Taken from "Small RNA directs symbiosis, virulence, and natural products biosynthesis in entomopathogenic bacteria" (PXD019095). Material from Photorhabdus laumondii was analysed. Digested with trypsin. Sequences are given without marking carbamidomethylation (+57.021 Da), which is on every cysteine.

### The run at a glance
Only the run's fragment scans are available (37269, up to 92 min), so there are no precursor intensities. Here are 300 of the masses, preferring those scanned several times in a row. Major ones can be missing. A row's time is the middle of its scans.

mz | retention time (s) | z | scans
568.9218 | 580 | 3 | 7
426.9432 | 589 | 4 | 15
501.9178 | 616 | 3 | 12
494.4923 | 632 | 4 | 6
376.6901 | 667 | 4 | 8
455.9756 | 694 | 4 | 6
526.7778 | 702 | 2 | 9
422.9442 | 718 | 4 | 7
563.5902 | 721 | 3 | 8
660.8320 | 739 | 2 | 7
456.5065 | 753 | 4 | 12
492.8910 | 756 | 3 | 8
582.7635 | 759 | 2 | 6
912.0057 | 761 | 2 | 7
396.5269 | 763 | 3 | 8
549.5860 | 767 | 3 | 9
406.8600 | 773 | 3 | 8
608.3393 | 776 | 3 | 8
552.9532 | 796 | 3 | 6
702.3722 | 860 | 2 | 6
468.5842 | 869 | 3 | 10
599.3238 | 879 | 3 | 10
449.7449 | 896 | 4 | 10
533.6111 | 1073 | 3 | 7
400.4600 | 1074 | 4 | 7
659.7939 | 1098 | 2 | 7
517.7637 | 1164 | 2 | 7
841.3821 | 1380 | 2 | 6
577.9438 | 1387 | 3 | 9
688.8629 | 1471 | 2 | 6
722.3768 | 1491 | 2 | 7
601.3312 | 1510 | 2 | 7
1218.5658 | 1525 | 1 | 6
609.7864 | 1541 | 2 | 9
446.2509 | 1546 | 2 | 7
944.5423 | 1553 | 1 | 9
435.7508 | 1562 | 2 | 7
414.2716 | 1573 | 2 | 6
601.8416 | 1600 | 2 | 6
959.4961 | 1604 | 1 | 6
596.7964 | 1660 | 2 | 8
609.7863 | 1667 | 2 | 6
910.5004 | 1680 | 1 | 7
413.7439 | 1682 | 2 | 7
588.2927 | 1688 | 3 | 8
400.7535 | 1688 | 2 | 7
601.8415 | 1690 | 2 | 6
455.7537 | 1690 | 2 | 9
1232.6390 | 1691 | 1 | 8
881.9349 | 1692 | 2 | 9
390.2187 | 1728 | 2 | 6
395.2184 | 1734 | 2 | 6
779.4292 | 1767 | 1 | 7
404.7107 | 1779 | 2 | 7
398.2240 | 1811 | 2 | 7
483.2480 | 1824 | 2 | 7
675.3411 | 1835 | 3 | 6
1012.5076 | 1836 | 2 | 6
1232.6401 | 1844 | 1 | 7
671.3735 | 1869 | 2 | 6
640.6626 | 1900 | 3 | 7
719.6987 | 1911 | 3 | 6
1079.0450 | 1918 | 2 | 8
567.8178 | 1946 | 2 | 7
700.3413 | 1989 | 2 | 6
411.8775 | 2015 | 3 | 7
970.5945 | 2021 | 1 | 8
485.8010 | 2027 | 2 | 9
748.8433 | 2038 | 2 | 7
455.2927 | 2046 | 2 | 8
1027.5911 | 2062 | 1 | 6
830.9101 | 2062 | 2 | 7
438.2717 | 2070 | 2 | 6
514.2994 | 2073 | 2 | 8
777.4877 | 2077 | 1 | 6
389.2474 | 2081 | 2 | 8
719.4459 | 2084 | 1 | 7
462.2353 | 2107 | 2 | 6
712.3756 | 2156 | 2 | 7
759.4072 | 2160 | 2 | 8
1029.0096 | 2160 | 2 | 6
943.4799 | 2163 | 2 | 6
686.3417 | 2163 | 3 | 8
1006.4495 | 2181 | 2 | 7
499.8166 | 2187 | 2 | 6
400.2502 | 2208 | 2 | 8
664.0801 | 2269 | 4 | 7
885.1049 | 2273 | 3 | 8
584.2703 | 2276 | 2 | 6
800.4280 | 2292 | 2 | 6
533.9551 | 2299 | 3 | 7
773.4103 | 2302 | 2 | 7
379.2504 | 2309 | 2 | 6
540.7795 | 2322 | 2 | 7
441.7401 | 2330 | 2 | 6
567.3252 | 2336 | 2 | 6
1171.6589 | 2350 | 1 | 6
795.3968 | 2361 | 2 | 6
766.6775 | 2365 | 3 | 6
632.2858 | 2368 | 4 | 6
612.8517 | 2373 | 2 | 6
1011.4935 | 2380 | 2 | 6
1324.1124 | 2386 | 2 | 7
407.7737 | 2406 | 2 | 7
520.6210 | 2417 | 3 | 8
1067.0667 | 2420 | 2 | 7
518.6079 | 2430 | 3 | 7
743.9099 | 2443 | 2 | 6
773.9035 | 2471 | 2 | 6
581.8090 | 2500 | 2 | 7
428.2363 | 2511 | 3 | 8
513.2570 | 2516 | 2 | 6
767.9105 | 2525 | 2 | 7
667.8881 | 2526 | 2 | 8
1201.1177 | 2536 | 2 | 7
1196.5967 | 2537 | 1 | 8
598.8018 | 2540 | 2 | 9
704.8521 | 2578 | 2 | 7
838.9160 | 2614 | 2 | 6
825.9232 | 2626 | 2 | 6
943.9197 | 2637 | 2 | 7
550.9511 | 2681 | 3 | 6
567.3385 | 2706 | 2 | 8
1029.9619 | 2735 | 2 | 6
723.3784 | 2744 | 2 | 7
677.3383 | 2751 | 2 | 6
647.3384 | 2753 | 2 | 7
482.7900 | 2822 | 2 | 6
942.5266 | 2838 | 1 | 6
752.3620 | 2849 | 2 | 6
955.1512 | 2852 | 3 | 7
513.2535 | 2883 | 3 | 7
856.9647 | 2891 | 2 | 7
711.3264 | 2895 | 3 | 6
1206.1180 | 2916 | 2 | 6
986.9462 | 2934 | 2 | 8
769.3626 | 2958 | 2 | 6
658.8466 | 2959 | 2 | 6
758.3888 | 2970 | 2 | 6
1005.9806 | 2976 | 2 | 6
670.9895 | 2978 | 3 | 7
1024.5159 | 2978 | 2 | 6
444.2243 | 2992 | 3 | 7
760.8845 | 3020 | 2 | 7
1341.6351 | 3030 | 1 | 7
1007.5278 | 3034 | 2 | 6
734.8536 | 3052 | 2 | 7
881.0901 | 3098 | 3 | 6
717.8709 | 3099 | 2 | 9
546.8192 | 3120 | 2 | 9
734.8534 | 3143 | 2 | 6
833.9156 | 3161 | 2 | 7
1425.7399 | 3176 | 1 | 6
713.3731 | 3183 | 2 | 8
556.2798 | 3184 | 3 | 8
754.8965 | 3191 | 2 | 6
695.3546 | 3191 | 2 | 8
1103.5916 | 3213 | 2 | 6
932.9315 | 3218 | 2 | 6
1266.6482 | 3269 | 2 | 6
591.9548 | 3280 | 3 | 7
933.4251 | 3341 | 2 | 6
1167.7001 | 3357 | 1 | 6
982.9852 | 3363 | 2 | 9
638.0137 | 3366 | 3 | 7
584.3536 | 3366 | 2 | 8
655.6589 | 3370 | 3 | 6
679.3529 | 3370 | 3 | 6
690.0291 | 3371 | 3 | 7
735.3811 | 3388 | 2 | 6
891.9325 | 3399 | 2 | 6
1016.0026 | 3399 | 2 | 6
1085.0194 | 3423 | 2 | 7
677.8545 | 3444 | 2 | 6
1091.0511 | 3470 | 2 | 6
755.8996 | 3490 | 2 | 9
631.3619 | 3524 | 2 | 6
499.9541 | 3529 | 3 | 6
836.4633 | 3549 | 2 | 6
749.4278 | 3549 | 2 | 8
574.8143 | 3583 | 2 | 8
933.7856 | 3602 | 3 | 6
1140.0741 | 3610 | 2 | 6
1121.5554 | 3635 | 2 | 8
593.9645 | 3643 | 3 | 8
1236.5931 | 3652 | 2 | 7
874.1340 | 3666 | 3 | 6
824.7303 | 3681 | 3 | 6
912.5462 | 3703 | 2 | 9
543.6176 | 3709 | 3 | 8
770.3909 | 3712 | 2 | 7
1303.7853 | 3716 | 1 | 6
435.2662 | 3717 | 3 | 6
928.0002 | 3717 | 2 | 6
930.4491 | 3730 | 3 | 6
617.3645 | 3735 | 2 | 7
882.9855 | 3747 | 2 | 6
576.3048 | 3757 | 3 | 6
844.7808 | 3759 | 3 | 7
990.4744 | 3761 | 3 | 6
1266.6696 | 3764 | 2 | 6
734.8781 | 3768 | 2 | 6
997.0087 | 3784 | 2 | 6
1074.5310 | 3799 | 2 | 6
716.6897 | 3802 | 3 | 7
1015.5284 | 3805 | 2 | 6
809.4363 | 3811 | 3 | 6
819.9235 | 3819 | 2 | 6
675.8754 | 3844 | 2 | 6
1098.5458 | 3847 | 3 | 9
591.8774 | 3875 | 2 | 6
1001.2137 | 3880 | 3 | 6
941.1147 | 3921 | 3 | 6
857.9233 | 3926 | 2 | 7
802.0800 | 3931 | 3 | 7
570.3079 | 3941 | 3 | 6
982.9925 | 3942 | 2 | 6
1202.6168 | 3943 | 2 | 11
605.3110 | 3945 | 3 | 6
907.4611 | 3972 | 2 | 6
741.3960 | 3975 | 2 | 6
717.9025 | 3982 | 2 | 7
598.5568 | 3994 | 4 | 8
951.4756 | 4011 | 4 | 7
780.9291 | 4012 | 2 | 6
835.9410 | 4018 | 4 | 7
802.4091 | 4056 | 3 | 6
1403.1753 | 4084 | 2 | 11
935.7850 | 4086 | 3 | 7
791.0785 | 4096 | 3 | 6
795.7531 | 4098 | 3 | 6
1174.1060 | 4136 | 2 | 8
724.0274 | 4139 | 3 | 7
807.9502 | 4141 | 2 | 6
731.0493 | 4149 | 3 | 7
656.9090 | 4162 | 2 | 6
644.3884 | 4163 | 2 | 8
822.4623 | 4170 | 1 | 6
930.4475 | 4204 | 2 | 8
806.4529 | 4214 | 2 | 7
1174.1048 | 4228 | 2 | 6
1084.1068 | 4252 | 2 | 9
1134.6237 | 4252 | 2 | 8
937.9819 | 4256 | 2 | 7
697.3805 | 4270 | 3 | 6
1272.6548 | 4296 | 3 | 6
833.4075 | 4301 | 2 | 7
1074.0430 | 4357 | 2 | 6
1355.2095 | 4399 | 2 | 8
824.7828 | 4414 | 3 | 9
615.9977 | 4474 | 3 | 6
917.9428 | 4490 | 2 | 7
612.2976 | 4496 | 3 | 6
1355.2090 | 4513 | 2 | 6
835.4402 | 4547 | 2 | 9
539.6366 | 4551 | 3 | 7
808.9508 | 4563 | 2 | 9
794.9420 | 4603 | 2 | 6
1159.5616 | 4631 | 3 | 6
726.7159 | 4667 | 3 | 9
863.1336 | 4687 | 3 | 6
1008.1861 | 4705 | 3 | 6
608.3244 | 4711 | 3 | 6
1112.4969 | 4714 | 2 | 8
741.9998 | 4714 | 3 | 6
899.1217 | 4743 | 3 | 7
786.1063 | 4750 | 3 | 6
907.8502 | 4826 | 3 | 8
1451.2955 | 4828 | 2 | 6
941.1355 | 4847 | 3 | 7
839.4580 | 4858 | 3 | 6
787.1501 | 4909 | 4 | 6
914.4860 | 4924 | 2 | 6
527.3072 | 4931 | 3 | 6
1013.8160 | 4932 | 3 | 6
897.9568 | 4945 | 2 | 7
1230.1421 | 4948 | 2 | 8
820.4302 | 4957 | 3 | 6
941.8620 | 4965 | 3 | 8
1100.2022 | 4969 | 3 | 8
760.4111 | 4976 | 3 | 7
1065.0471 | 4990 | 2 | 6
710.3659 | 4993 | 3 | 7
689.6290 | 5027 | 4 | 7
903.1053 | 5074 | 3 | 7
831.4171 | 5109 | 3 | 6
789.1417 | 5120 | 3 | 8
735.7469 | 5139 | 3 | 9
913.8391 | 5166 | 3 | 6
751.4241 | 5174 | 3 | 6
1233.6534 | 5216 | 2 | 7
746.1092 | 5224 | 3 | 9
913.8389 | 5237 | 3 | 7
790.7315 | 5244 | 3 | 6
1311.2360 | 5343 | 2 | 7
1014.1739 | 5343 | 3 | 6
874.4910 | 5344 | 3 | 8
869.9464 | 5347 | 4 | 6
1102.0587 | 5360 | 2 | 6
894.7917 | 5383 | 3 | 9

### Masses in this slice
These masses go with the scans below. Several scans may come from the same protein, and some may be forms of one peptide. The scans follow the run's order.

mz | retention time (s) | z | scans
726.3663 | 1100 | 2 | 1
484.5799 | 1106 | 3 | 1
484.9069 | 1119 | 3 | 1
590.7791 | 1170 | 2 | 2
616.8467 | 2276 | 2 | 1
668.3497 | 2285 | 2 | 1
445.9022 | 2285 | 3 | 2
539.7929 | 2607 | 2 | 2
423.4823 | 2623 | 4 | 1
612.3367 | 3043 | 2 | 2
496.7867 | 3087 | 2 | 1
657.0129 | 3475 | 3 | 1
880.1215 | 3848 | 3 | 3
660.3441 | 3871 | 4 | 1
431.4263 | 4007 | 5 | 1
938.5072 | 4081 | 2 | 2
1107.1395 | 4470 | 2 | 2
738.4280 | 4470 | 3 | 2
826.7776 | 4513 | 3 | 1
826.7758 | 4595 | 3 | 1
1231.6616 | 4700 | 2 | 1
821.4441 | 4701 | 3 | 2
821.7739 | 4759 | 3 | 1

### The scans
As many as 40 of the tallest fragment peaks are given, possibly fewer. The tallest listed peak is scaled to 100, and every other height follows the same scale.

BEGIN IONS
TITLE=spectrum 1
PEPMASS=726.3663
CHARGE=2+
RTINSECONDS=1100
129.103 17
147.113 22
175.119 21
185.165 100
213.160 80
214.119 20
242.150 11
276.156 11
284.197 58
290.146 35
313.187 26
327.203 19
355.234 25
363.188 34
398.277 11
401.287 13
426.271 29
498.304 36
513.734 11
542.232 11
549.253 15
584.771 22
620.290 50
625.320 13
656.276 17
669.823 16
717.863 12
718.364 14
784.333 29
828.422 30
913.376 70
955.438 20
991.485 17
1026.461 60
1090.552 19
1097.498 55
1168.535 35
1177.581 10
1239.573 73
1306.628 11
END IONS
Interpreted peaks: 175.119 -> y1, 290.146 -> y2, 542.232 -> y4, 656.276 -> y5, 784.333 -> y6, 913.376 -> y7, 1026.461 -> y8, 513.734 -> y8 2+, 1097.498 -> y9, 549.253 -> y9 2+, 1168.535 -> y10, 584.771 -> y10 2+, 1239.573 -> y11, 620.290 -> y11 2+, 669.823 -> y12 2+, 213.160 -> b2, 284.197 -> b3, 355.234 -> b4, 426.271 -> b5, 185.165 -> a2, 398.277 -> a5, 214.119 -> int. AAA, 242.150 -> int. VAA, 313.187 -> int. VAAA, 327.203 -> int. AAAI
Plausible peptides:
1. IVAAAIEQNHDDR [confident, 99%]

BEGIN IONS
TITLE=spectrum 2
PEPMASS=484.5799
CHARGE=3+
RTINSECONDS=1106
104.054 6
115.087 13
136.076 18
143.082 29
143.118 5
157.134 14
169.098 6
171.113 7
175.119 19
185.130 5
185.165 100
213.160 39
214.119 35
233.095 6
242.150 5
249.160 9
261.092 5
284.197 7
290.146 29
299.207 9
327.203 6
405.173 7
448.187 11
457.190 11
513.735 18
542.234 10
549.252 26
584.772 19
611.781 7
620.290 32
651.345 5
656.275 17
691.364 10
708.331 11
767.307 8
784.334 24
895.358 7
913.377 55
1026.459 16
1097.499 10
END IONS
Same neutral mass as scan 1, in a different charge state and at about the same time. Recurring here: scan 1's y6, y7, y8, y8 2+, y9, y9 2+, y10 2+ and y11 2+.
Interpreted peaks: 175.119 -> y1, 290.146 -> y2, 405.173 -> y3, 542.234 -> y4, 656.275 -> y5, 784.334 -> y6, 913.377 -> y7, 457.190 -> y7 2+, 1026.459 -> y8, 513.735 -> y8 2+, 1097.499 -> y9, 549.252 -> y9 2+, 584.772 -> y10 2+, 620.290 -> y11 2+, 213.160 -> b2, 284.197 -> b3, 767.307 -> y6-NH3, 895.358 -> y7-H2O, 448.187 -> y7-H2O 2+, 611.781 -> y11-NH3 2+, 185.165 -> a2, 115.087 -> int. AA-CO, 143.082 -> int. AA, 143.118 -> int. VA-CO, 157.134 -> int. AI-CO, 171.113 -> int. VA, 185.130 -> int. AI, 214.119 -> int. AAA, 242.150 -> int. VAA, 327.203 -> int. AAAI
Plausible peptides:
1. IVAAAIEQNHDDR [confident, 99%]

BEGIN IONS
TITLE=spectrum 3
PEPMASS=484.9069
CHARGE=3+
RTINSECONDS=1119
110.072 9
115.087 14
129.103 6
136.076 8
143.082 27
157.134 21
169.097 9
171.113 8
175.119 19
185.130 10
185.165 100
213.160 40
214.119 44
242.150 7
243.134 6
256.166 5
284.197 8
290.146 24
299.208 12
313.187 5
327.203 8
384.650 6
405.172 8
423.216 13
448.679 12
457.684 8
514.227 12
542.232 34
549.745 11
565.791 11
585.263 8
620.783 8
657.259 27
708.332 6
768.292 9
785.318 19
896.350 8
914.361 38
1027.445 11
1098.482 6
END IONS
Against scan 1, this peptide measures about 0.98 Da heavier. The peaks in common include that scan's b2, b3, y1, y2 and y4. Moved by the same mass, divided by the ion's charge: scan 1's y5 to 657.259, y6 to 785.318, y7 to 914.361, y8 to 1027.445, y8 2+ to 514.227.
Interpreted peaks: 175.119 -> y1, 290.146 -> y2, 405.172 -> y3, 542.232 -> y4, 657.259 -> y5, 785.318 -> y6, 914.361 -> y7, 457.684 -> y7 2+, 1027.445 -> y8, 514.227 -> y8 2+, 1098.482 -> y9, 549.745 -> y9 2+, 585.263 -> y10 2+, 620.783 -> y11 2+, 213.160 -> b2, 284.197 -> b3, 768.292 -> y6-NH3, 384.650 -> y6-NH3 2+, 896.350 -> y7-H2O, 448.679 -> y7-H2O 2+, 185.165 -> a2, 115.087 -> int. AA-CO, 143.082 -> int. AA, 157.134 -> int. AI-CO, 171.113 -> int. VA, 185.130 -> int. AI, 214.119 -> int. AAA, 242.150 -> int. VAA, 243.134 -> int. IE, 256.166 -> int. AAI, 313.187 -> int. VAAA, 327.203 -> int. AAAI, 110.072 -> Imm-H
Plausible peptides:
1. IVAAAIEQN[Deamidated]HDDR [confident, 99%]

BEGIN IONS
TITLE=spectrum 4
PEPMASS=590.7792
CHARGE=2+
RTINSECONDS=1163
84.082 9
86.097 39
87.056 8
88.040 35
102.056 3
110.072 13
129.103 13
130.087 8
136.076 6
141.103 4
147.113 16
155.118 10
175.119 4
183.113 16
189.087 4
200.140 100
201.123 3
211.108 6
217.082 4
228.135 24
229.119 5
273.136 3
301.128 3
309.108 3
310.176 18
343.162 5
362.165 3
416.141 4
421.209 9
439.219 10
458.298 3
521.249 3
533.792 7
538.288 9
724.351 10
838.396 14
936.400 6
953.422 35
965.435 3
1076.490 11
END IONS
Interpreted peaks: 147.113 -> y1, 310.176 -> y2, 439.219 -> y3, 538.288 -> y4, 724.351 -> y6, 838.396 -> y7, 953.422 -> y8, 228.135 -> b2, 343.162 -> b3, 129.103 -> y1-H2O, 130.087 -> y1-NH3, 421.209 -> y3-H2O, 936.400 -> y8-NH3, 211.108 -> b2-NH3, 87.056 -> a1, 200.140 -> a2, 201.123 -> int. LD-CO, 229.119 -> int. LD, 416.141 -> int. DNGE, 84.082 -> Imm-K-NH3, 86.097 -> Imm-L/I, 88.040 -> Imm-D, 102.056 -> Imm-E, 136.076 -> Imm-Y
Plausible peptides:
1. NLDNGEVEYK [confident, 99%]

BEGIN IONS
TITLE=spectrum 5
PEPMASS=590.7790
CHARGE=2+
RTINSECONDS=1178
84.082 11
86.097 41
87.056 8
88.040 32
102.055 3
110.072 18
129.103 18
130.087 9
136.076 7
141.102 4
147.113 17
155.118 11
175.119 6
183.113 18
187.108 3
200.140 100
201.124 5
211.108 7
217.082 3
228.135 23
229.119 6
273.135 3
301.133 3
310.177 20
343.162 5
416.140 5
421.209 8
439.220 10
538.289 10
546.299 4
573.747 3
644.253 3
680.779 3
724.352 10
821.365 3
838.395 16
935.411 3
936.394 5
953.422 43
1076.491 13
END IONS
The same precursor as scan 4 and at about the same time. The peaks in common include that scan's b3, y1, y2, y3, y4, y6, y7 and y8.
Interpreted peaks: 147.113 -> y1, 310.177 -> y2, 439.220 -> y3, 538.289 -> y4, 724.352 -> y6, 838.395 -> y7, 953.422 -> y8, 228.135 -> b2, 343.162 -> b3, 129.103 -> y1-H2O, 130.087 -> y1-NH3, 421.209 -> y3-H2O, 821.365 -> y7-NH3, 935.411 -> y8-H2O, 936.394 -> y8-NH3, 211.108 -> b2-NH3, 87.056 -> a1, 200.140 -> a2, 201.124 -> int. LD-CO, 229.119 -> int. LD, 416.140 -> int. DNGE, 84.082 -> Imm-K-NH3, 86.097 -> Imm-L/I, 88.040 -> Imm-D, 102.055 -> Imm-E, 136.076 -> Imm-Y
Plausible peptides:
1. NLDNGEVEYK [confident, 99%]

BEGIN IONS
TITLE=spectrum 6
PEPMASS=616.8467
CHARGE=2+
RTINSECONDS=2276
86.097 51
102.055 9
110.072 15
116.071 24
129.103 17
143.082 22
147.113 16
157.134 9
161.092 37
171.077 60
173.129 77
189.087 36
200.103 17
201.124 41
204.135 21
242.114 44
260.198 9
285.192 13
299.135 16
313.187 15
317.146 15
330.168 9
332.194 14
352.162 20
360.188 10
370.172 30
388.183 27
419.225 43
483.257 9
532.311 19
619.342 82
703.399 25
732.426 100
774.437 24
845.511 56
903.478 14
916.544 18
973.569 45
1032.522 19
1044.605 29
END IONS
Interpreted peaks: 147.113 -> y1, 204.135 -> y2, 332.194 -> y3, 419.225 -> y4, 532.311 -> y5, 619.342 -> y6, 732.426 -> y7, 845.511 -> y8, 916.544 -> y9, 973.569 -> y10, 1044.605 -> y11, 189.087 -> b2, 317.146 -> b4, 388.183 -> b5, 129.103 -> y1-H2O, 171.077 -> b2-H2O, 242.114 -> b3-H2O, 299.135 -> b4-H2O, 370.172 -> b5-H2O, 483.257 -> b6-H2O, 161.092 -> a2, 360.188 -> a5, 200.103 -> int. AGA, 313.187 -> int. AGAI, 86.097 -> Imm-L/I
Plausible peptides:
1. STAGAILSLSQGK [confident, 99%]
Probable second peptide in the scan: SLEEAGASVEIK, 2+, precursor 616.82. Ions: 201.124 -> b2, 260.198 -> y2, 330.168 -> b3, 703.399 -> y7, 774.437 -> y8, 903.478 -> y9, 1032.522 -> y10

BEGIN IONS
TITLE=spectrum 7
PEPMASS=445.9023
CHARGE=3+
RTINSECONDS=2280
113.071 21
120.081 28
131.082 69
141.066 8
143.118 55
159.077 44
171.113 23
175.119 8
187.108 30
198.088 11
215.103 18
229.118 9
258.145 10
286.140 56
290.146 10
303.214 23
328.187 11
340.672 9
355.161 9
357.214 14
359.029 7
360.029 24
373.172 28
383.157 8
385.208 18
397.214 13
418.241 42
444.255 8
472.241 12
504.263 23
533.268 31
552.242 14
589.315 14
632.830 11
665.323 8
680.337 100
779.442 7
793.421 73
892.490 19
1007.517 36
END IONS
Interpreted peaks: 303.214 -> y2, 418.241 -> y3, 533.268 -> y4, 680.337 -> y5, 340.672 -> y5 2+, 793.421 -> y6, 397.214 -> y6 2+, 892.490 -> y7, 1007.517 -> y8, 504.263 -> y8 2+, 589.315 -> y10 2+, 632.830 -> y11 2+, 159.077 -> b2, 141.066 -> b2-H2O, 198.088 -> b3-H2O, 131.082 -> a2, 143.118 -> int. GI-CO, 171.113 -> int. GI, 187.108 -> int. DV-CO, 215.103 -> int. DV, 229.118 -> int. ID, 258.145 -> int. SGI, 286.140 -> int. GID, 328.187 -> int. IDV, 373.172 -> int. SGID, 385.208 -> int. GIDV, 120.081 -> Imm-F
Plausible peptides:
1. ASGIDVIFDDRK [confident, 99%]

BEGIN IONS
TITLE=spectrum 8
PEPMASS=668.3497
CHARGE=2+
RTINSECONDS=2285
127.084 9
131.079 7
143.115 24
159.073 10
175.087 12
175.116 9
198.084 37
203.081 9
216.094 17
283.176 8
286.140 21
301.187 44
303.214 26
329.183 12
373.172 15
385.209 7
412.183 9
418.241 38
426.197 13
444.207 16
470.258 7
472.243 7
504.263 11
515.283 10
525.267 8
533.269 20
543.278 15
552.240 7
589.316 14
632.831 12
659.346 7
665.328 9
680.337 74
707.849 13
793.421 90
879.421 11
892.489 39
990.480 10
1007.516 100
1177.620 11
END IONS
Same neutral mass as scan 7, in a different charge state and at about the same time. The peaks in common include that scan's y4, y5, y6, y7, y8, y8 2+, y10 2+ and y11 2+.
Interpreted peaks: 303.214 -> y2, 418.241 -> y3, 533.269 -> y4, 680.337 -> y5, 793.421 -> y6, 892.489 -> y7, 1007.516 -> y8, 504.263 -> y8 2+, 1177.620 -> y10, 589.316 -> y10 2+, 632.831 -> y11 2+, 329.183 -> b4, 444.207 -> b5, 543.278 -> b6, 426.197 -> b5-H2O, 525.267 -> b6-H2O, 301.187 -> a4, 515.283 -> a6, 659.346 -> prec-H2O 2+, 286.140 -> int. GID, 373.172 -> int. SGID, 385.209 -> int. GIDV
Plausible peptides:
1. ASGIDVIFDDRK [confident, 99%]

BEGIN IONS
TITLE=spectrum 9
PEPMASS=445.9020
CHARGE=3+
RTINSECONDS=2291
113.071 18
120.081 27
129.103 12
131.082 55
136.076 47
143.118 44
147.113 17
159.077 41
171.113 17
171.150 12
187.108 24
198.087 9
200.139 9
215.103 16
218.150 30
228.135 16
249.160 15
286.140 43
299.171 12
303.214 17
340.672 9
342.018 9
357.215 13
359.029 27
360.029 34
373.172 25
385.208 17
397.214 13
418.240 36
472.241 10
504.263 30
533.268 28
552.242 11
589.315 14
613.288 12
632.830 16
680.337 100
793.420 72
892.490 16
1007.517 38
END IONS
The same neutral mass as scan 8, in a different charge state and at about the same time. Shared peaks include scan 8's y4, y5, y6, y7, y8, y8 2+, y10 2+ and y11 2+.
Interpreted peaks: 147.113 -> y1, 303.214 -> y2, 418.240 -> y3, 533.268 -> y4, 680.337 -> y5, 340.672 -> y5 2+, 793.420 -> y6, 397.214 -> y6 2+, 892.490 -> y7, 1007.517 -> y8, 504.263 -> y8 2+, 589.315 -> y10 2+, 632.830 -> y11 2+, 159.077 -> b2, 129.103 -> y1-H2O, 198.087 -> b3-H2O, 131.082 -> a2, 143.118 -> int. GI-CO, 171.113 -> int. GI, 187.108 -> int. DV-CO, 215.103 -> int. DV, 286.140 -> int. GID, 373.172 -> int. SGID, 385.208 -> int. GIDV, 120.081 -> Imm-F
Plausible peptides:
1. ASGIDVIFDDRK [confident, 99%]

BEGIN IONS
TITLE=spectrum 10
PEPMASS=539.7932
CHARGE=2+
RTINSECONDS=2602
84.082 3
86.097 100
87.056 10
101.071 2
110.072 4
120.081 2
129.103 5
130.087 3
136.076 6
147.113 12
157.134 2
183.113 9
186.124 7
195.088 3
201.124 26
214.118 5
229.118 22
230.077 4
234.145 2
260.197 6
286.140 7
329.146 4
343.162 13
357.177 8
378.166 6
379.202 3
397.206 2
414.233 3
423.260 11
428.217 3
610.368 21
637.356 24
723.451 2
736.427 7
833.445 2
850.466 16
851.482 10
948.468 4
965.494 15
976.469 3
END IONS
Interpreted peaks: 147.113 -> y1, 260.197 -> y2, 423.260 -> y3, 637.356 -> y5, 736.427 -> y6, 850.466 -> y7, 965.494 -> y8, 229.118 -> b2, 343.162 -> b3, 129.103 -> y1-H2O, 130.087 -> y1-NH3, 833.445 -> y7-NH3, 948.468 -> y8-NH3, 201.124 -> a2, 186.124 -> int. NV-CO, 214.118 -> int. NV, 230.077 -> int. DN, 329.146 -> int. DNV, 378.166 -> int. VDY, 428.217 -> int. DNVV, 84.082 -> Imm-K-NH3, 86.097 -> Imm-L/I, 87.056 -> Imm-N, 136.076 -> Imm-Y, 851.482 -> y7 13C
Plausible peptides:
1. LDNVVDYLK [confident, 99%]

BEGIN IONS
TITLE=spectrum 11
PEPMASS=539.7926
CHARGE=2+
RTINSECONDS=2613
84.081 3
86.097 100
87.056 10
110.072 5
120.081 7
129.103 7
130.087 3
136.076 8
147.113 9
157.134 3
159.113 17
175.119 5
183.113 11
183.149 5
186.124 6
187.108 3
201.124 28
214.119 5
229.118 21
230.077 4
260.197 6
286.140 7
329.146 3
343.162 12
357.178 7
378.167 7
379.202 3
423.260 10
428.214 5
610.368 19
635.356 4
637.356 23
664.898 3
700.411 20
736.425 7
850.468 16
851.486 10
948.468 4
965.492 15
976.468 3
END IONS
Same precursor as scan 10 and at about the same time. Recurring here: that scan's b3, y1, y2, y3, y5, y6, y7 and y8.
Interpreted peaks: 147.113 -> y1, 260.197 -> y2, 423.260 -> y3, 637.356 -> y5, 736.425 -> y6, 850.468 -> y7, 965.492 -> y8, 229.118 -> b2, 343.162 -> b3, 129.103 -> y1-H2O, 130.087 -> y1-NH3, 948.468 -> y8-NH3, 201.124 -> a2, 186.124 -> int. NV-CO, 214.119 -> int. NV, 230.077 -> int. DN, 329.146 -> int. DNV, 378.167 -> int. VDY, 428.214 -> int. DNVV, 84.081 -> Imm-K-NH3, 86.097 -> Imm-L/I, 87.056 -> Imm-N, 136.076 -> Imm-Y
Plausible peptides:
1. LDNVVDYLK [confident, 99%]

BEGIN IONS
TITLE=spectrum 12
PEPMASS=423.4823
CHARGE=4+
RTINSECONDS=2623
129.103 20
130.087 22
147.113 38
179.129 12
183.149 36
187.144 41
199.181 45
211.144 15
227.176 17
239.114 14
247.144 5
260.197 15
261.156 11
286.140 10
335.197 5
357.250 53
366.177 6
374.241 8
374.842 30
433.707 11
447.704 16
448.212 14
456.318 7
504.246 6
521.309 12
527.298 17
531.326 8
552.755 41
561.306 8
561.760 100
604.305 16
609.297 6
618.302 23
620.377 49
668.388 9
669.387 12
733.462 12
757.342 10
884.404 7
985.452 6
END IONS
Interpreted peaks: 147.113 -> y1, 260.197 -> y2, 357.250 -> y3, 179.129 -> y3 2+, 456.318 -> y4, 239.114 -> b2, 757.342 -> b6, 447.704 -> b7 2+, 504.246 -> b8 2+, 561.760 -> b9 2+, 374.842 -> b9 3+, 618.302 -> b10 2+, 129.103 -> y1-H2O, 130.087 -> y1-NH3, 552.755 -> b9-H2O 2+, 609.297 -> b10-H2O 2+, 183.149 -> int. PI-CO, 211.144 -> int. PI, 366.177 -> int. HLD, 448.212 -> b7 2+ 13C
Plausible peptides:
1. HTFSHFHLDIVPIK [confident, 99%]

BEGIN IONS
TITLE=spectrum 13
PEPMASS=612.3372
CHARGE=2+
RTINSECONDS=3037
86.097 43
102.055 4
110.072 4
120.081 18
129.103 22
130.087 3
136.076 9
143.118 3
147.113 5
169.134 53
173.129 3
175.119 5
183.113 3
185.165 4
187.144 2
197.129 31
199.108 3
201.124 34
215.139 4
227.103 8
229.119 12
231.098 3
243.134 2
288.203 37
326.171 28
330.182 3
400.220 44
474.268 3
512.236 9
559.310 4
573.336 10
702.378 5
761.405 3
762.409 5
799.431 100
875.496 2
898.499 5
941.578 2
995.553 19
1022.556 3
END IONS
Interpreted peaks: 175.119 -> y1, 288.203 -> y2, 474.268 -> y4, 573.336 -> y5, 702.378 -> y6, 799.431 -> y7, 400.220 -> y7 2+, 898.499 -> y8, 995.553 -> y9, 229.119 -> b2, 326.171 -> b3, 201.124 -> a2, 169.134 -> int. PV-CO, 197.129 -> int. PV, 199.108 -> int. PE-CO, 227.103 -> int. PE, 512.236 -> int. PEVAD, 86.097 -> Imm-L/I, 102.055 -> Imm-E
Plausible peptides:
1. DLPVPEVADIR [confident, 99%]

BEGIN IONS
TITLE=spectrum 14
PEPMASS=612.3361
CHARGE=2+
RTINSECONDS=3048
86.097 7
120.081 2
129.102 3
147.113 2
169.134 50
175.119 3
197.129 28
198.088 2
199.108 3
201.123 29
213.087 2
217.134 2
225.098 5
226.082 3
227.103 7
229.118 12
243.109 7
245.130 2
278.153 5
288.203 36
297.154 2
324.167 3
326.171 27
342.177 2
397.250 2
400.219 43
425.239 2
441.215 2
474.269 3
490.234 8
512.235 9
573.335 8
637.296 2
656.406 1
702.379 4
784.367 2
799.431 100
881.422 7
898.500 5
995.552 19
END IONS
Same precursor as scan 13 and at about the same time. Shared peaks include that scan's y2, y4, y5, y6, y7, y7 2+, y8 and y9.
Interpreted peaks: 175.119 -> y1, 288.203 -> y2, 474.269 -> y4, 573.335 -> y5, 702.379 -> y6, 799.431 -> y7, 400.219 -> y7 2+, 898.500 -> y8, 995.552 -> y9, 229.118 -> b2, 326.171 -> b3, 425.239 -> b4, 201.123 -> a2, 397.250 -> a4, 169.134 -> int. PV-CO, 197.129 -> int. PV, 199.108 -> int. PE-CO, 227.103 -> int. PE, 512.235 -> int. PEVAD, 86.097 -> Imm-L/I
Plausible peptides:
1. DLPVPEVADIR [confident, 99%]

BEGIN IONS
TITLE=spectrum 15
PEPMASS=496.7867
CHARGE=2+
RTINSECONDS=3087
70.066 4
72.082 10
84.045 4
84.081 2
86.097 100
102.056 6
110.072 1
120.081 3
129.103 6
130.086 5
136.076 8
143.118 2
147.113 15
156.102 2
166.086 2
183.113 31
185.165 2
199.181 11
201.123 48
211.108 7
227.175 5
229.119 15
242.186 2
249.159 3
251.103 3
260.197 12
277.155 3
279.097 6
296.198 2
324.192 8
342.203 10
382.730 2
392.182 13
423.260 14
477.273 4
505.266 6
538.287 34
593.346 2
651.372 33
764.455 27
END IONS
Interpreted peaks: 147.113 -> y1, 423.260 -> y3, 538.287 -> y4, 651.372 -> y5, 764.455 -> y6, 382.730 -> y6 2+, 229.119 -> b2, 342.203 -> b3, 129.103 -> y1-H2O, 130.086 -> y1-NH3, 211.108 -> b2-H2O, 324.192 -> b3-H2O, 201.123 -> a2, 199.181 -> int. LL-CO, 227.175 -> int. LL, 249.159 -> int. IY-CO, 277.155 -> int. IY, 392.182 -> int. DIY, 505.266 -> int. LDIY, 84.081 -> Imm-K-NH3, 86.097 -> Imm-L/I, 136.076 -> Imm-Y
Plausible peptides:
1. IDLLDIYK [fairly confident, 95%]

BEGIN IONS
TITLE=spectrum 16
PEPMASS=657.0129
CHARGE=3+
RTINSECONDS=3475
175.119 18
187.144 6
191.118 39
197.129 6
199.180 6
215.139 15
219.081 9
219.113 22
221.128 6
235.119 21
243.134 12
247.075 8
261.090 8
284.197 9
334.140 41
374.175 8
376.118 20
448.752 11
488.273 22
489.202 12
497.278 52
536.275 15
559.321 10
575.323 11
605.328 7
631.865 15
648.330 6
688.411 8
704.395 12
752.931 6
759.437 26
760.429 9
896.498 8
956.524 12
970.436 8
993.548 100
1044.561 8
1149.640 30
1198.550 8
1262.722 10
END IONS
Interpreted peaks: 175.119 -> y1, 559.321 -> y5, 759.437 -> y7, 896.498 -> y8, 448.752 -> y8 2+, 993.548 -> y9, 497.278 -> y9 2+, 1149.640 -> y11, 575.323 -> y11 2+, 1262.722 -> y12, 631.865 -> y12 2+, 688.411 -> y13 2+, 752.931 -> y14 2+, 219.113 -> b2, 334.140 -> b3, 488.273 -> y9-H2O 2+, 191.118 -> a2, 197.129 -> int. VP, 215.139 -> int. EL-CO, 219.081 -> int. DM-CO, 235.119 -> int. PH, 243.134 -> int. EL, 247.075 -> int. DM, 261.090 -> int. ME, 284.197 -> int. LIG, 374.175 -> int. MEL, 376.118 -> int. DME, 489.202 -> int. DMEL, 760.429 -> y7 13C
Plausible peptides:
1. FADMELIGVPHTVVIGDR [confident, 99%]

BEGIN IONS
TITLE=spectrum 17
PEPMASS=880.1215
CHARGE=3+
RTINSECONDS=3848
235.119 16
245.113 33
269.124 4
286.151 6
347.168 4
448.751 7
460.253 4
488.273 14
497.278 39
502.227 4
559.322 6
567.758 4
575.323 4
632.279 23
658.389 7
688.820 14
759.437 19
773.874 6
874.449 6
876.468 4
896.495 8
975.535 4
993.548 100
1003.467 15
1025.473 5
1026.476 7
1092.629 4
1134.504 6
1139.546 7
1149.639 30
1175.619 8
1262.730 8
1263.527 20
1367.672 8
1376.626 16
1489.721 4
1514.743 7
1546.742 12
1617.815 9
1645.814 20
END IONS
Compared with scan 16, the neutral mass is about 669.33 Da heavier. Recurring here: scan 16's y7, y8, y8 2+, y9, y9 2+, y11, y11 2+ and y12. Moved by the same mass: scan 16's b3 to 1003.467 (b9 here).
Interpreted peaks: 347.168 -> y3, 460.253 -> y4, 559.322 -> y5, 658.389 -> y6, 759.437 -> y7, 896.495 -> y8, 448.751 -> y8 2+, 993.548 -> y9, 497.278 -> y9 2+, 1149.639 -> y11, 575.323 -> y11 2+, 1262.730 -> y12, 286.151 -> b2, 1003.467 -> b9, 1134.504 -> b10, 567.758 -> b10 2+, 632.279 -> b11 2+, 1376.626 -> b12, 688.820 -> b12 2+, 1489.721 -> b13, 1546.742 -> b14, 773.874 -> b14 2+, 1645.814 -> b15, 975.535 -> y9-H2O, 488.273 -> y9-H2O 2+, 269.124 -> b2-NH3, 1617.815 -> a15, 874.449 -> prec-NH3 3+, 235.119 -> int. PH
Plausible peptides:
1. ERPGVMFADMELIGVPHTVVIGDR [confident, 99%]

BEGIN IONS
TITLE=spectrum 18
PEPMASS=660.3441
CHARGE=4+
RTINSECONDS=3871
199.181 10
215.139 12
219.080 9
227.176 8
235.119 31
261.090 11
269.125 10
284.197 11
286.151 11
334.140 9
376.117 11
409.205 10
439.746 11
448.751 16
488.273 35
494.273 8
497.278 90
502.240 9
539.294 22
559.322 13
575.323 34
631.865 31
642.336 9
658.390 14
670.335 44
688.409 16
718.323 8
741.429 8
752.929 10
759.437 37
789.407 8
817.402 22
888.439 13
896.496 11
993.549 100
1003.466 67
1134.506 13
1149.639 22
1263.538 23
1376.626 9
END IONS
The same neutral mass as scan 17, in a different charge state and at about the same time. Recurring here: that scan's y6, y7, y8, y8 2+, y9, y9 2+, y11 and y11 2+.
Interpreted peaks: 559.322 -> y5, 658.390 -> y6, 759.437 -> y7, 896.496 -> y8, 448.751 -> y8 2+, 993.549 -> y9, 497.278 -> y9 2+, 1149.639 -> y11, 575.323 -> y11 2+, 631.865 -> y12 2+, 688.409 -> y13 2+, 752.929 -> y14 2+, 286.151 -> b2, 539.294 -> b5, 670.335 -> b6, 817.402 -> b7, 409.205 -> b7 2+, 888.439 -> b8, 1003.466 -> b9, 502.240 -> b9 2+, 1134.506 -> b10, 1376.626 -> b12, 741.429 -> y7-H2O, 439.746 -> y8-H2O 2+, 488.273 -> y9-H2O 2+, 269.125 -> b2-NH3, 642.336 -> a6, 789.407 -> a7, 199.181 -> int. LI-CO, 227.176 -> int. LI, 235.119 -> int. PH, 261.090 -> int. ME, 284.197 -> int. LIG, 334.140 -> int. FAD, 376.117 -> int. DME
Plausible peptides:
1. ERPGVMFADMELIGVPHTVVIGDR [confident, 98%]

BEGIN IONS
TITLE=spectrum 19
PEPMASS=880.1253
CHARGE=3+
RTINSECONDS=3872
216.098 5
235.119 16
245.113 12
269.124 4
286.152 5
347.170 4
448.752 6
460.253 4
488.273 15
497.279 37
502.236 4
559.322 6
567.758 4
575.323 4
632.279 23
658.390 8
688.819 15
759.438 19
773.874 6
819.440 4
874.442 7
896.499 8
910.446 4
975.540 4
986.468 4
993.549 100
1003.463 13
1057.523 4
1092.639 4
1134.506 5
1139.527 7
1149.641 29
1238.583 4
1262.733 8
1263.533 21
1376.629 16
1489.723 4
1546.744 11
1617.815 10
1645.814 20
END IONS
Same neutral mass as scan 18, at another charge and at about the same time. Recurring here: that scan's y6, y7, y8, y8 2+, y9, y9 2+, y11 and y11 2+.
Interpreted peaks: 347.170 -> y3, 460.253 -> y4, 559.322 -> y5, 658.390 -> y6, 759.438 -> y7, 896.499 -> y8, 448.752 -> y8 2+, 993.549 -> y9, 497.279 -> y9 2+, 1149.641 -> y11, 575.323 -> y11 2+, 1262.733 -> y12, 286.152 -> b2, 1003.463 -> b9, 502.236 -> b9 2+, 1134.506 -> b10, 567.758 -> b10 2+, 632.279 -> b11 2+, 1376.629 -> b12, 688.819 -> b12 2+, 1489.723 -> b13, 1546.744 -> b14, 773.874 -> b14 2+, 1645.814 -> b15, 975.540 -> y9-H2O, 488.273 -> y9-H2O 2+, 269.124 -> b2-NH3, 1617.815 -> a15, 874.442 -> prec-NH3 3+, 235.119 -> int. PH
Plausible peptides:
1. ERPGVMFADMELIGVPHTVVIGDR [confident, 99%]

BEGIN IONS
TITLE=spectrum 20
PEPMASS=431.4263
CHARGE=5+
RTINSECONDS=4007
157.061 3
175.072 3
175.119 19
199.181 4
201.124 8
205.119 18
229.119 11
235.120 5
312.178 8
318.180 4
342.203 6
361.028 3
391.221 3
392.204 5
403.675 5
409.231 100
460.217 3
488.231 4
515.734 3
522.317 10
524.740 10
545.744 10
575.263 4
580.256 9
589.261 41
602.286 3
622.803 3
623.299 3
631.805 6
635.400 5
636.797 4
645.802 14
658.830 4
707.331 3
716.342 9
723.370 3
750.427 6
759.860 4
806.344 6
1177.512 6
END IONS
Interpreted peaks: no assignments
Plausible peptides: unknown

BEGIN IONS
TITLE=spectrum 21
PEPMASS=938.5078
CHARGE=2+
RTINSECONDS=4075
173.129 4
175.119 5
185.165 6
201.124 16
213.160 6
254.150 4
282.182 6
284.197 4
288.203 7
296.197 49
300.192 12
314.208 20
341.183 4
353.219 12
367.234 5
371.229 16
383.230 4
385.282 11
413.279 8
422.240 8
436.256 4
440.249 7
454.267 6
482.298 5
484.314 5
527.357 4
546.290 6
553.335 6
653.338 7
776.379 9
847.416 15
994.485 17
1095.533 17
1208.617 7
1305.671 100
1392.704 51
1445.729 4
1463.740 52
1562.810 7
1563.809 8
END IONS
Interpreted peaks: 175.119 -> y1, 288.203 -> y2, 546.290 -> y4, 776.379 -> y6, 847.416 -> y7, 994.485 -> y8, 1095.533 -> y9, 1208.617 -> y10, 1305.671 -> y11, 653.338 -> y11 2+, 1392.704 -> y12, 1463.740 -> y13, 1562.810 -> y14, 201.124 -> b2, 314.208 -> b3, 413.279 -> b4, 484.314 -> b5, 1445.729 -> y13-H2O, 296.197 -> b3-H2O, 553.335 -> b6-H2O, 173.129 -> a2, 385.282 -> a4, 185.165 -> int. LV-CO, 213.160 -> int. LV, 282.182 -> int. SLV-H2O, 284.197 -> int. LVA, 300.192 -> int. SLV, 371.229 -> int. SLVA, 1563.809 -> y14 13C
Plausible peptides:
1. LSLVASPLTFATEEEIR [confident, 99%]

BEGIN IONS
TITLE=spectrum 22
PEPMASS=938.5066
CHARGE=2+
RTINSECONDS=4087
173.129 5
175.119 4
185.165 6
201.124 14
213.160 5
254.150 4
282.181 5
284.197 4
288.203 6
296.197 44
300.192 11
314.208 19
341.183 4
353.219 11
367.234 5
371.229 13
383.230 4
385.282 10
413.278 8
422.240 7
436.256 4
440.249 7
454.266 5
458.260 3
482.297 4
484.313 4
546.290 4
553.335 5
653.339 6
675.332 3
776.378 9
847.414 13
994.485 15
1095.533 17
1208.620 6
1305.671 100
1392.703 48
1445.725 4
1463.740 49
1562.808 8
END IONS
The same precursor as scan 21 and at about the same time. Recurring here: that scan's y8, y9, y10, y11, y11 2+, y12, y13 and y14.
Interpreted peaks: 175.119 -> y1, 288.203 -> y2, 546.290 -> y4, 675.332 -> y5, 776.378 -> y6, 847.414 -> y7, 994.485 -> y8, 1095.533 -> y9, 1208.620 -> y10, 1305.671 -> y11, 653.339 -> y11 2+, 1392.703 -> y12, 1463.740 -> y13, 1562.808 -> y14, 201.124 -> b2, 314.208 -> b3, 413.278 -> b4, 484.313 -> b5, 1445.725 -> y13-H2O, 296.197 -> b3-H2O, 553.335 -> b6-H2O, 173.129 -> a2, 385.282 -> a4, 185.165 -> int. LV-CO, 213.160 -> int. LV, 282.181 -> int. SLV-H2O, 284.197 -> int. LVA, 300.192 -> int. SLV, 371.229 -> int. SLVA
Plausible peptides:
1. LSLVASPLTFATEEEIR [confident, 99%]

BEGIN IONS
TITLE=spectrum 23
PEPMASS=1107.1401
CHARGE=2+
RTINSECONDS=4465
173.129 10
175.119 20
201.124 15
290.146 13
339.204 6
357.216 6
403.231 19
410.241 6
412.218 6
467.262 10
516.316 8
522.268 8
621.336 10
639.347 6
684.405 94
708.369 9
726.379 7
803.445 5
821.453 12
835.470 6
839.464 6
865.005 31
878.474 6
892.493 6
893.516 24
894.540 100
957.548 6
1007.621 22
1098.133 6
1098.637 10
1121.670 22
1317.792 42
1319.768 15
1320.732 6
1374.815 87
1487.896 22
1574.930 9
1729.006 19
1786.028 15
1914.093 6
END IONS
Interpreted peaks: 175.119 -> y1, 290.146 -> y2, 403.231 -> y3, 516.316 -> y4, 684.405 -> y6, 894.540 -> y8, 1007.621 -> y9, 1121.670 -> y10, 1317.792 -> y12, 1374.815 -> y13, 1487.896 -> y14, 1574.930 -> y15, 1729.006 -> y17, 865.005 -> y17 2+, 1786.028 -> y18, 893.516 -> y18 2+, 1914.093 -> y20, 957.548 -> y20 2+, 201.124 -> b2, 357.216 -> b4, 639.347 -> b8, 726.379 -> b9, 839.464 -> b10, 339.204 -> b4-H2O, 410.241 -> b5-H2O, 467.262 -> b6-H2O, 621.336 -> b8-H2O, 708.369 -> b9-H2O, 821.453 -> b10-H2O, 878.474 -> b11-H2O, 173.129 -> a2, 1098.133 -> prec-H2O 2+, 412.218 -> int. PGSLG, 1098.637 -> prec-H2O 2+ 13C
Plausible peptides:
1. SIVGAGPGSLGPVNLPIPAIIDR [confident, 99%]

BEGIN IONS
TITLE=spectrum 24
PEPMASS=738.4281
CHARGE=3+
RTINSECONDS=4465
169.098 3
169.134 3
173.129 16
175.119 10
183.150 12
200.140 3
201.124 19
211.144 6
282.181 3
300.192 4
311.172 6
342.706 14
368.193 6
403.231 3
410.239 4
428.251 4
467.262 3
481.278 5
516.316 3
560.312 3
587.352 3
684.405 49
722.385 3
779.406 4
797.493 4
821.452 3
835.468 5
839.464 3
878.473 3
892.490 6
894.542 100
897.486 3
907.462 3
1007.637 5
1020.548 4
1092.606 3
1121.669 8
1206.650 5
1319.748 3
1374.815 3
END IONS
The same neutral mass as scan 23, in a different charge state and at about the same time. The peaks in common include scan 23's b10, y1, y3, y4, y6, y8, y10 and y13.
Interpreted peaks: 175.119 -> y1, 403.231 -> y3, 516.316 -> y4, 587.352 -> y5, 684.405 -> y6, 342.706 -> y6 2+, 797.493 -> y7, 894.542 -> y8, 1121.669 -> y10, 1374.815 -> y13, 201.124 -> b2, 300.192 -> b3, 428.251 -> b5, 839.464 -> b10, 1092.606 -> b13, 1206.650 -> b14, 282.181 -> b3-H2O, 410.239 -> b5-H2O, 467.262 -> b6-H2O, 821.452 -> b10-H2O, 878.473 -> b11-H2O, 173.129 -> a2, 169.098 -> int. PA, 183.150 -> int. LP-CO, 211.144 -> int. LP, 311.172 -> int. PVN, 368.193 -> int. GPVN
Plausible peptides:
1. SIVGAGPGSLGPVNLPIPAIIDR [confident, 99%]

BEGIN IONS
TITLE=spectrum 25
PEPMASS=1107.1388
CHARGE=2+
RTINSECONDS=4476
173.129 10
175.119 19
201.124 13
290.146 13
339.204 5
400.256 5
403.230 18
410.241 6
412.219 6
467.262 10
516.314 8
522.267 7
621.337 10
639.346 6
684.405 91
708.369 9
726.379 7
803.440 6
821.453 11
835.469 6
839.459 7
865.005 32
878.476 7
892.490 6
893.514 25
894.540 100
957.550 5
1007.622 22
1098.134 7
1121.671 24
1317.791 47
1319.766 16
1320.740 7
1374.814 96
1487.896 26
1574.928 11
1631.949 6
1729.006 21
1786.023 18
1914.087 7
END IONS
The same neutral mass as scan 24, at another charge and at about the same time. The peaks in common include scan 24's b10, y1, y3, y4, y6, y8, y10 and y13.
Interpreted peaks: 175.119 -> y1, 290.146 -> y2, 403.230 -> y3, 516.314 -> y4, 684.405 -> y6, 894.540 -> y8, 1007.622 -> y9, 1121.671 -> y10, 1317.791 -> y12, 1374.814 -> y13, 1487.896 -> y14, 1574.928 -> y15, 1631.949 -> y16, 1729.006 -> y17, 865.005 -> y17 2+, 1786.023 -> y18, 893.514 -> y18 2+, 1914.087 -> y20, 957.550 -> y20 2+, 201.124 -> b2, 639.346 -> b8, 726.379 -> b9, 839.459 -> b10, 339.204 -> b4-H2O, 410.241 -> b5-H2O, 467.262 -> b6-H2O, 621.337 -> b8-H2O, 708.369 -> b9-H2O, 821.453 -> b10-H2O, 878.476 -> b11-H2O, 173.129 -> a2, 1098.134 -> prec-H2O 2+, 412.219 -> int. PGSLG
Plausible peptides:
1. SIVGAGPGSLGPVNLPIPAIIDR [confident, 99%]

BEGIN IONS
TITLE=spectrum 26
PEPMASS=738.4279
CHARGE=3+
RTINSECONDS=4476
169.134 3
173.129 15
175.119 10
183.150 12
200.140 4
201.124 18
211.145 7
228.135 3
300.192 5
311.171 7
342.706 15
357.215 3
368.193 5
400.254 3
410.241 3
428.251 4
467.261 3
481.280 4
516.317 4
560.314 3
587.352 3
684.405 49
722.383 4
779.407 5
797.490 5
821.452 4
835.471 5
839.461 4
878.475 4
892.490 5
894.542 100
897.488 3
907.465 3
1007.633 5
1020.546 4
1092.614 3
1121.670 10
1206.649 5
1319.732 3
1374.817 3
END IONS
The same precursor as scan 24 and at about the same time. Recurring here: that scan's y4, y5, y6, y6 2+, y7, y8, y10 and y13.
Interpreted peaks: 175.119 -> y1, 516.317 -> y4, 587.352 -> y5, 684.405 -> y6, 342.706 -> y6 2+, 797.490 -> y7, 894.542 -> y8, 1007.633 -> y9, 1121.670 -> y10, 1374.817 -> y13, 201.124 -> b2, 300.192 -> b3, 357.215 -> b4, 428.251 -> b5, 839.461 -> b10, 1092.614 -> b13, 1206.649 -> b14, 1319.732 -> b15, 410.241 -> b5-H2O, 467.261 -> b6-H2O, 821.452 -> b10-H2O, 878.475 -> b11-H2O, 173.129 -> a2, 400.254 -> a5, 183.150 -> int. LP-CO, 200.140 -> int. NL-CO, 211.145 -> int. LP, 228.135 -> int. NL, 311.171 -> int. PVN, 368.193 -> int. GPVN
Plausible peptides:
1. SIVGAGPGSLGPVNLPIPAIIDR [confident, 99%]

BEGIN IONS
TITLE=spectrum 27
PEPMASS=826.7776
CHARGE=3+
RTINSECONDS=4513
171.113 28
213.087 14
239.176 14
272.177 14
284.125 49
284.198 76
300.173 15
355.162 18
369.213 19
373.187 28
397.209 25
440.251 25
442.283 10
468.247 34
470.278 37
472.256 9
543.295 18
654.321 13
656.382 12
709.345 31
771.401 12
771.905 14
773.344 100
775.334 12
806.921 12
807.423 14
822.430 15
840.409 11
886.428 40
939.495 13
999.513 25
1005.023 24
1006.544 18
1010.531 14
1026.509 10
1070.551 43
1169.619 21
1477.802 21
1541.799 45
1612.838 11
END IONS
Interpreted peaks: 773.344 -> y6, 886.428 -> y7, 999.513 -> y8, 1070.551 -> y9, 1169.619 -> y10, 1541.799 -> y13, 771.401 -> y13 2+, 1612.838 -> y14, 806.921 -> y14 2+, 1005.023 -> y18 2+, 171.113 -> b2, 284.198 -> b3, 470.278 -> b4, 709.345 -> y6-CH4SO, 822.430 -> y7-CH4SO, 1006.544 -> y9-CH4SO, 1477.802 -> y13-CH4SO, 442.283 -> a4, 213.087 -> int. PD, 272.177 -> int. IW-CO, 284.125 -> int. PDA, 300.173 -> int. IW, 373.187 -> int. PFQ, 397.209 -> int. PDAI, 468.247 -> int. PDAIA, 472.256 -> int. PFQV, 543.295 -> int. PFQVA, 656.382 -> int. PFQVAI, 771.905 -> y13 2+ 13C, 807.423 -> y14 2+ 13C
Plausible peptides:
1. GIIWPDAIAPFQVAILPMNM[Oxidation]HK [tentative, 60%]
2. GIIWPDAIAPFQVAILPM[Oxidation]NMHK [doubtful, 30%]

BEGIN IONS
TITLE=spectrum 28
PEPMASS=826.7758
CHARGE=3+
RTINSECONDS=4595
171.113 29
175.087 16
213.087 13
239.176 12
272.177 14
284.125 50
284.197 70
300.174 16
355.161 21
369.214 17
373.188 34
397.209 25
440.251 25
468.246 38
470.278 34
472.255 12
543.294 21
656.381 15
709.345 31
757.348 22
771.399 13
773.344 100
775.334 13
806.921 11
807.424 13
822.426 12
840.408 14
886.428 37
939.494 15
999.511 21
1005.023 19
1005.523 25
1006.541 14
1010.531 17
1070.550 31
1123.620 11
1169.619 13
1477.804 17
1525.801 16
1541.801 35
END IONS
Interpreted peaks: 773.344 -> y6, 886.428 -> y7, 999.511 -> y8, 1070.550 -> y9, 1169.619 -> y10, 1541.801 -> y13, 771.399 -> y13 2+, 806.921 -> y14 2+, 1005.023 -> y18 2+, 171.113 -> b2, 284.197 -> b3, 470.278 -> b4, 709.345 -> y6-CH4SO, 822.426 -> y7-CH4SO, 1006.541 -> y9-CH4SO, 1477.804 -> y13-CH4SO, 213.087 -> int. PD, 272.177 -> int. IW-CO, 284.125 -> int. PDA, 300.174 -> int. IW, 373.188 -> int. PFQ, 397.209 -> int. PDAI, 468.246 -> int. PDAIA, 472.255 -> int. PFQV, 543.294 -> int. PFQVA, 656.381 -> int. PFQVAI, 807.424 -> y14 2+ 13C, 1005.523 -> y18 2+ 13C
Plausible peptides:
1. GIIWPDAIAPFQVAILPMNM[Oxidation]HK [tentative, 60%]
2. GIIWPDAIAPFQVAILPM[Oxidation]NMHK [doubtful, 30%]

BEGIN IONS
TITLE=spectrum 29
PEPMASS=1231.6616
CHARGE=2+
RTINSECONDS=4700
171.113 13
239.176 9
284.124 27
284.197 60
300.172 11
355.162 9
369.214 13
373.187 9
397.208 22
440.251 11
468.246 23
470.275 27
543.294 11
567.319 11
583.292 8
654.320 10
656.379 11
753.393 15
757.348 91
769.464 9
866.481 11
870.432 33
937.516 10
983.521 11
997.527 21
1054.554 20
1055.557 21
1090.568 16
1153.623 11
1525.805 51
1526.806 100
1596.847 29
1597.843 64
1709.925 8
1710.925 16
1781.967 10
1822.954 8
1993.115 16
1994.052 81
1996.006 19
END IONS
Interpreted peaks: 757.348 -> y6, 870.432 -> y7, 983.521 -> y8, 1054.554 -> y9, 1153.623 -> y10, 1525.805 -> y13, 1596.847 -> y14, 1709.925 -> y15, 171.113 -> b2, 284.197 -> b3, 470.275 -> b4, 753.393 -> b7, 866.481 -> b8, 937.516 -> b9, 397.208 -> y3-H2O, 284.124 -> int. PDA, 300.172 -> int. IW, 373.187 -> int. PFQ, 468.246 -> int. PDAIA, 543.294 -> int. PFQVA, 656.379 -> int. PFQVAI, 1055.557 -> y9 13C, 1710.925 -> y15 13C
Plausible peptides:
1. GIIWPDAIAPFQVAILPMNMHK [confident, 99%]

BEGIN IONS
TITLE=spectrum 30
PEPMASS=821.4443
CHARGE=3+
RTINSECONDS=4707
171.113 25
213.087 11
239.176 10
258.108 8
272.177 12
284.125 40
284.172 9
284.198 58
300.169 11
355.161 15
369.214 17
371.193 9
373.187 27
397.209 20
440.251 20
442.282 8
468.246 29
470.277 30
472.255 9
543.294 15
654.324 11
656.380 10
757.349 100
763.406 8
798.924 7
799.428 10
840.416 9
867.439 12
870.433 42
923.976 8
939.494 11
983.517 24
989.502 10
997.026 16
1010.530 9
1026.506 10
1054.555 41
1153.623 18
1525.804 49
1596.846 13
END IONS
The same neutral mass as scan 29, in a different charge state and at about the same time. Recurring here: scan 29's b4, y6, y7, y8, y9, y10, y13 and y14.
Interpreted peaks: 284.172 -> y2, 757.349 -> y6, 870.433 -> y7, 983.517 -> y8, 1054.555 -> y9, 1153.623 -> y10, 1525.804 -> y13, 763.406 -> y13 2+, 1596.846 -> y14, 798.924 -> y14 2+, 997.026 -> y18 2+, 171.113 -> b2, 284.198 -> b3, 470.277 -> b4, 397.209 -> y3-H2O, 939.494 -> y17-H2O 2+, 442.282 -> a4, 213.087 -> int. PD, 272.177 -> int. IW-CO, 284.125 -> int. PDA, 300.169 -> int. IW, 371.193 -> int. DAIA, 373.187 -> int. PFQ, 468.246 -> int. PDAIA, 472.255 -> int. PFQV, 543.294 -> int. PFQVA, 656.380 -> int. PFQVAI, 799.428 -> y14 2+ 13C
Plausible peptides:
1. GIIWPDAIAPFQVAILPMNMHK [confident, 99%]

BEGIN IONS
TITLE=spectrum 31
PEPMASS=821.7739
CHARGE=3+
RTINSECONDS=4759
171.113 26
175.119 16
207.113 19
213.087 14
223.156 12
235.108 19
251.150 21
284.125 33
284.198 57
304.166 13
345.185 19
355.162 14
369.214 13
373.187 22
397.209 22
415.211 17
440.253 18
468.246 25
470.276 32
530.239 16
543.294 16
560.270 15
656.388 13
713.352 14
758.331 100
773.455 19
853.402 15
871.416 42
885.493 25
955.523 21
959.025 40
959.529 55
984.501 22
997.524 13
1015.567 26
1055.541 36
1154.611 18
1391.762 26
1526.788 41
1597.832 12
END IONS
Relative to scan 30, the neutral mass is about 0.99 Da heavier. Shared peaks include scan 30's b2, b3 and b4. Moved by the same mass: scan 30's y6 to 758.331, y7 to 871.416, y8 to 984.501, y9 to 1055.541, y10 to 1154.611.
Interpreted peaks: 415.211 -> y3, 530.239 -> y4, 758.331 -> y6, 871.416 -> y7, 984.501 -> y8, 1055.541 -> y9, 1154.611 -> y10, 1526.788 -> y13, 1597.832 -> y14, 997.524 -> y18 2+, 171.113 -> b2, 284.198 -> b3, 470.276 -> b4, 213.087 -> int. PD, 284.125 -> int. PDA, 373.187 -> int. PFQ, 397.209 -> int. PDAI, 468.246 -> int. PDAIA, 543.294 -> int. PFQVA
Plausible peptides:
1. GIIWPDAIAPFQVAILPMN[Deamidated]MHK [confident, 98%]

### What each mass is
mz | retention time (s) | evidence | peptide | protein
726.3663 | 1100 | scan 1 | IVAAAIEQNHDDR | proS
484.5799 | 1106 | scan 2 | IVAAAIEQNHDDR | proS
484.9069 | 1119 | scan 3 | IVAAAIEQN[Deamidated]HDDR | proS
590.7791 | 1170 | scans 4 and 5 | NLDNGEVEYK | proS
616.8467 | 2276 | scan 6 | STAGAILSLSQGK | mutY
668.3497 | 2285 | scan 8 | ASGIDVIFDDRK | proS
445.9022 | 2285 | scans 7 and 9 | ASGIDVIFDDRK | proS
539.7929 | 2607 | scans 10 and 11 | LDNVVDYLK | proS
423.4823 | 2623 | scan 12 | HTFSHFHLDIVPIK | mutY
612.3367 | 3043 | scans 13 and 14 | DLPVPEVADIR | proS
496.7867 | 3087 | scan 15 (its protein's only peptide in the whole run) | IDLLDIYK | AAA family ATPase (A0A6L9JUF4) (rests on one peptide)
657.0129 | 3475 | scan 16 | FADMELIGVPHTVVIGDR | proS
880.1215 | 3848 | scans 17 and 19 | ERPGVMFADMELIGVPHTVVIGDR | proS
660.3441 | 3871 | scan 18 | ERPGVMFADMELIGVPHTVVIGDR | proS
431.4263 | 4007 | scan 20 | not assigned | -
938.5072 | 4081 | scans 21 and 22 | LSLVASPLTFATEEEIR | proS
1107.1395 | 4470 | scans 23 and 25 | SIVGAGPGSLGPVNLPIPAIIDR | proS
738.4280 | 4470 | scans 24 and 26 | SIVGAGPGSLGPVNLPIPAIIDR | proS
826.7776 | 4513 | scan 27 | GIIWPDAIAPFQVAILPMNM[Oxidation]HK (site uncertain) | proS
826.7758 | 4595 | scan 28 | GIIWPDAIAPFQVAILPMNM[Oxidation]HK (site uncertain) | proS
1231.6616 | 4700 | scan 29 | GIIWPDAIAPFQVAILPMNMHK | proS
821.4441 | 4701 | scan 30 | GIIWPDAIAPFQVAILPMNMHK | proS
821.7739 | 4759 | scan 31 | GIIWPDAIAPFQVAILPMN[Deamidated]MHK | proS

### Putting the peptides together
- Scans 1, 2, 3, 4, 5, 7, 8, 9, 10, 11, 13, 14, 16, 17, 18, 19, 21, 22, 23, 24, 25, 26, 27, 28, 29, 30 and 31: 10 peptides of Proline--tRNA ligase (proS, Q7N8M7). These scans cover residues 312-351, 378-388, 451-485, 502-547 and 559-567 of its 572 residues.
- Scans 6 and 12: 2 peptides of Adenine DNA glycosylase (mutY, A0A6L9JQC0). These scans cover residues 121-133 and 293-306 of its 346 residues.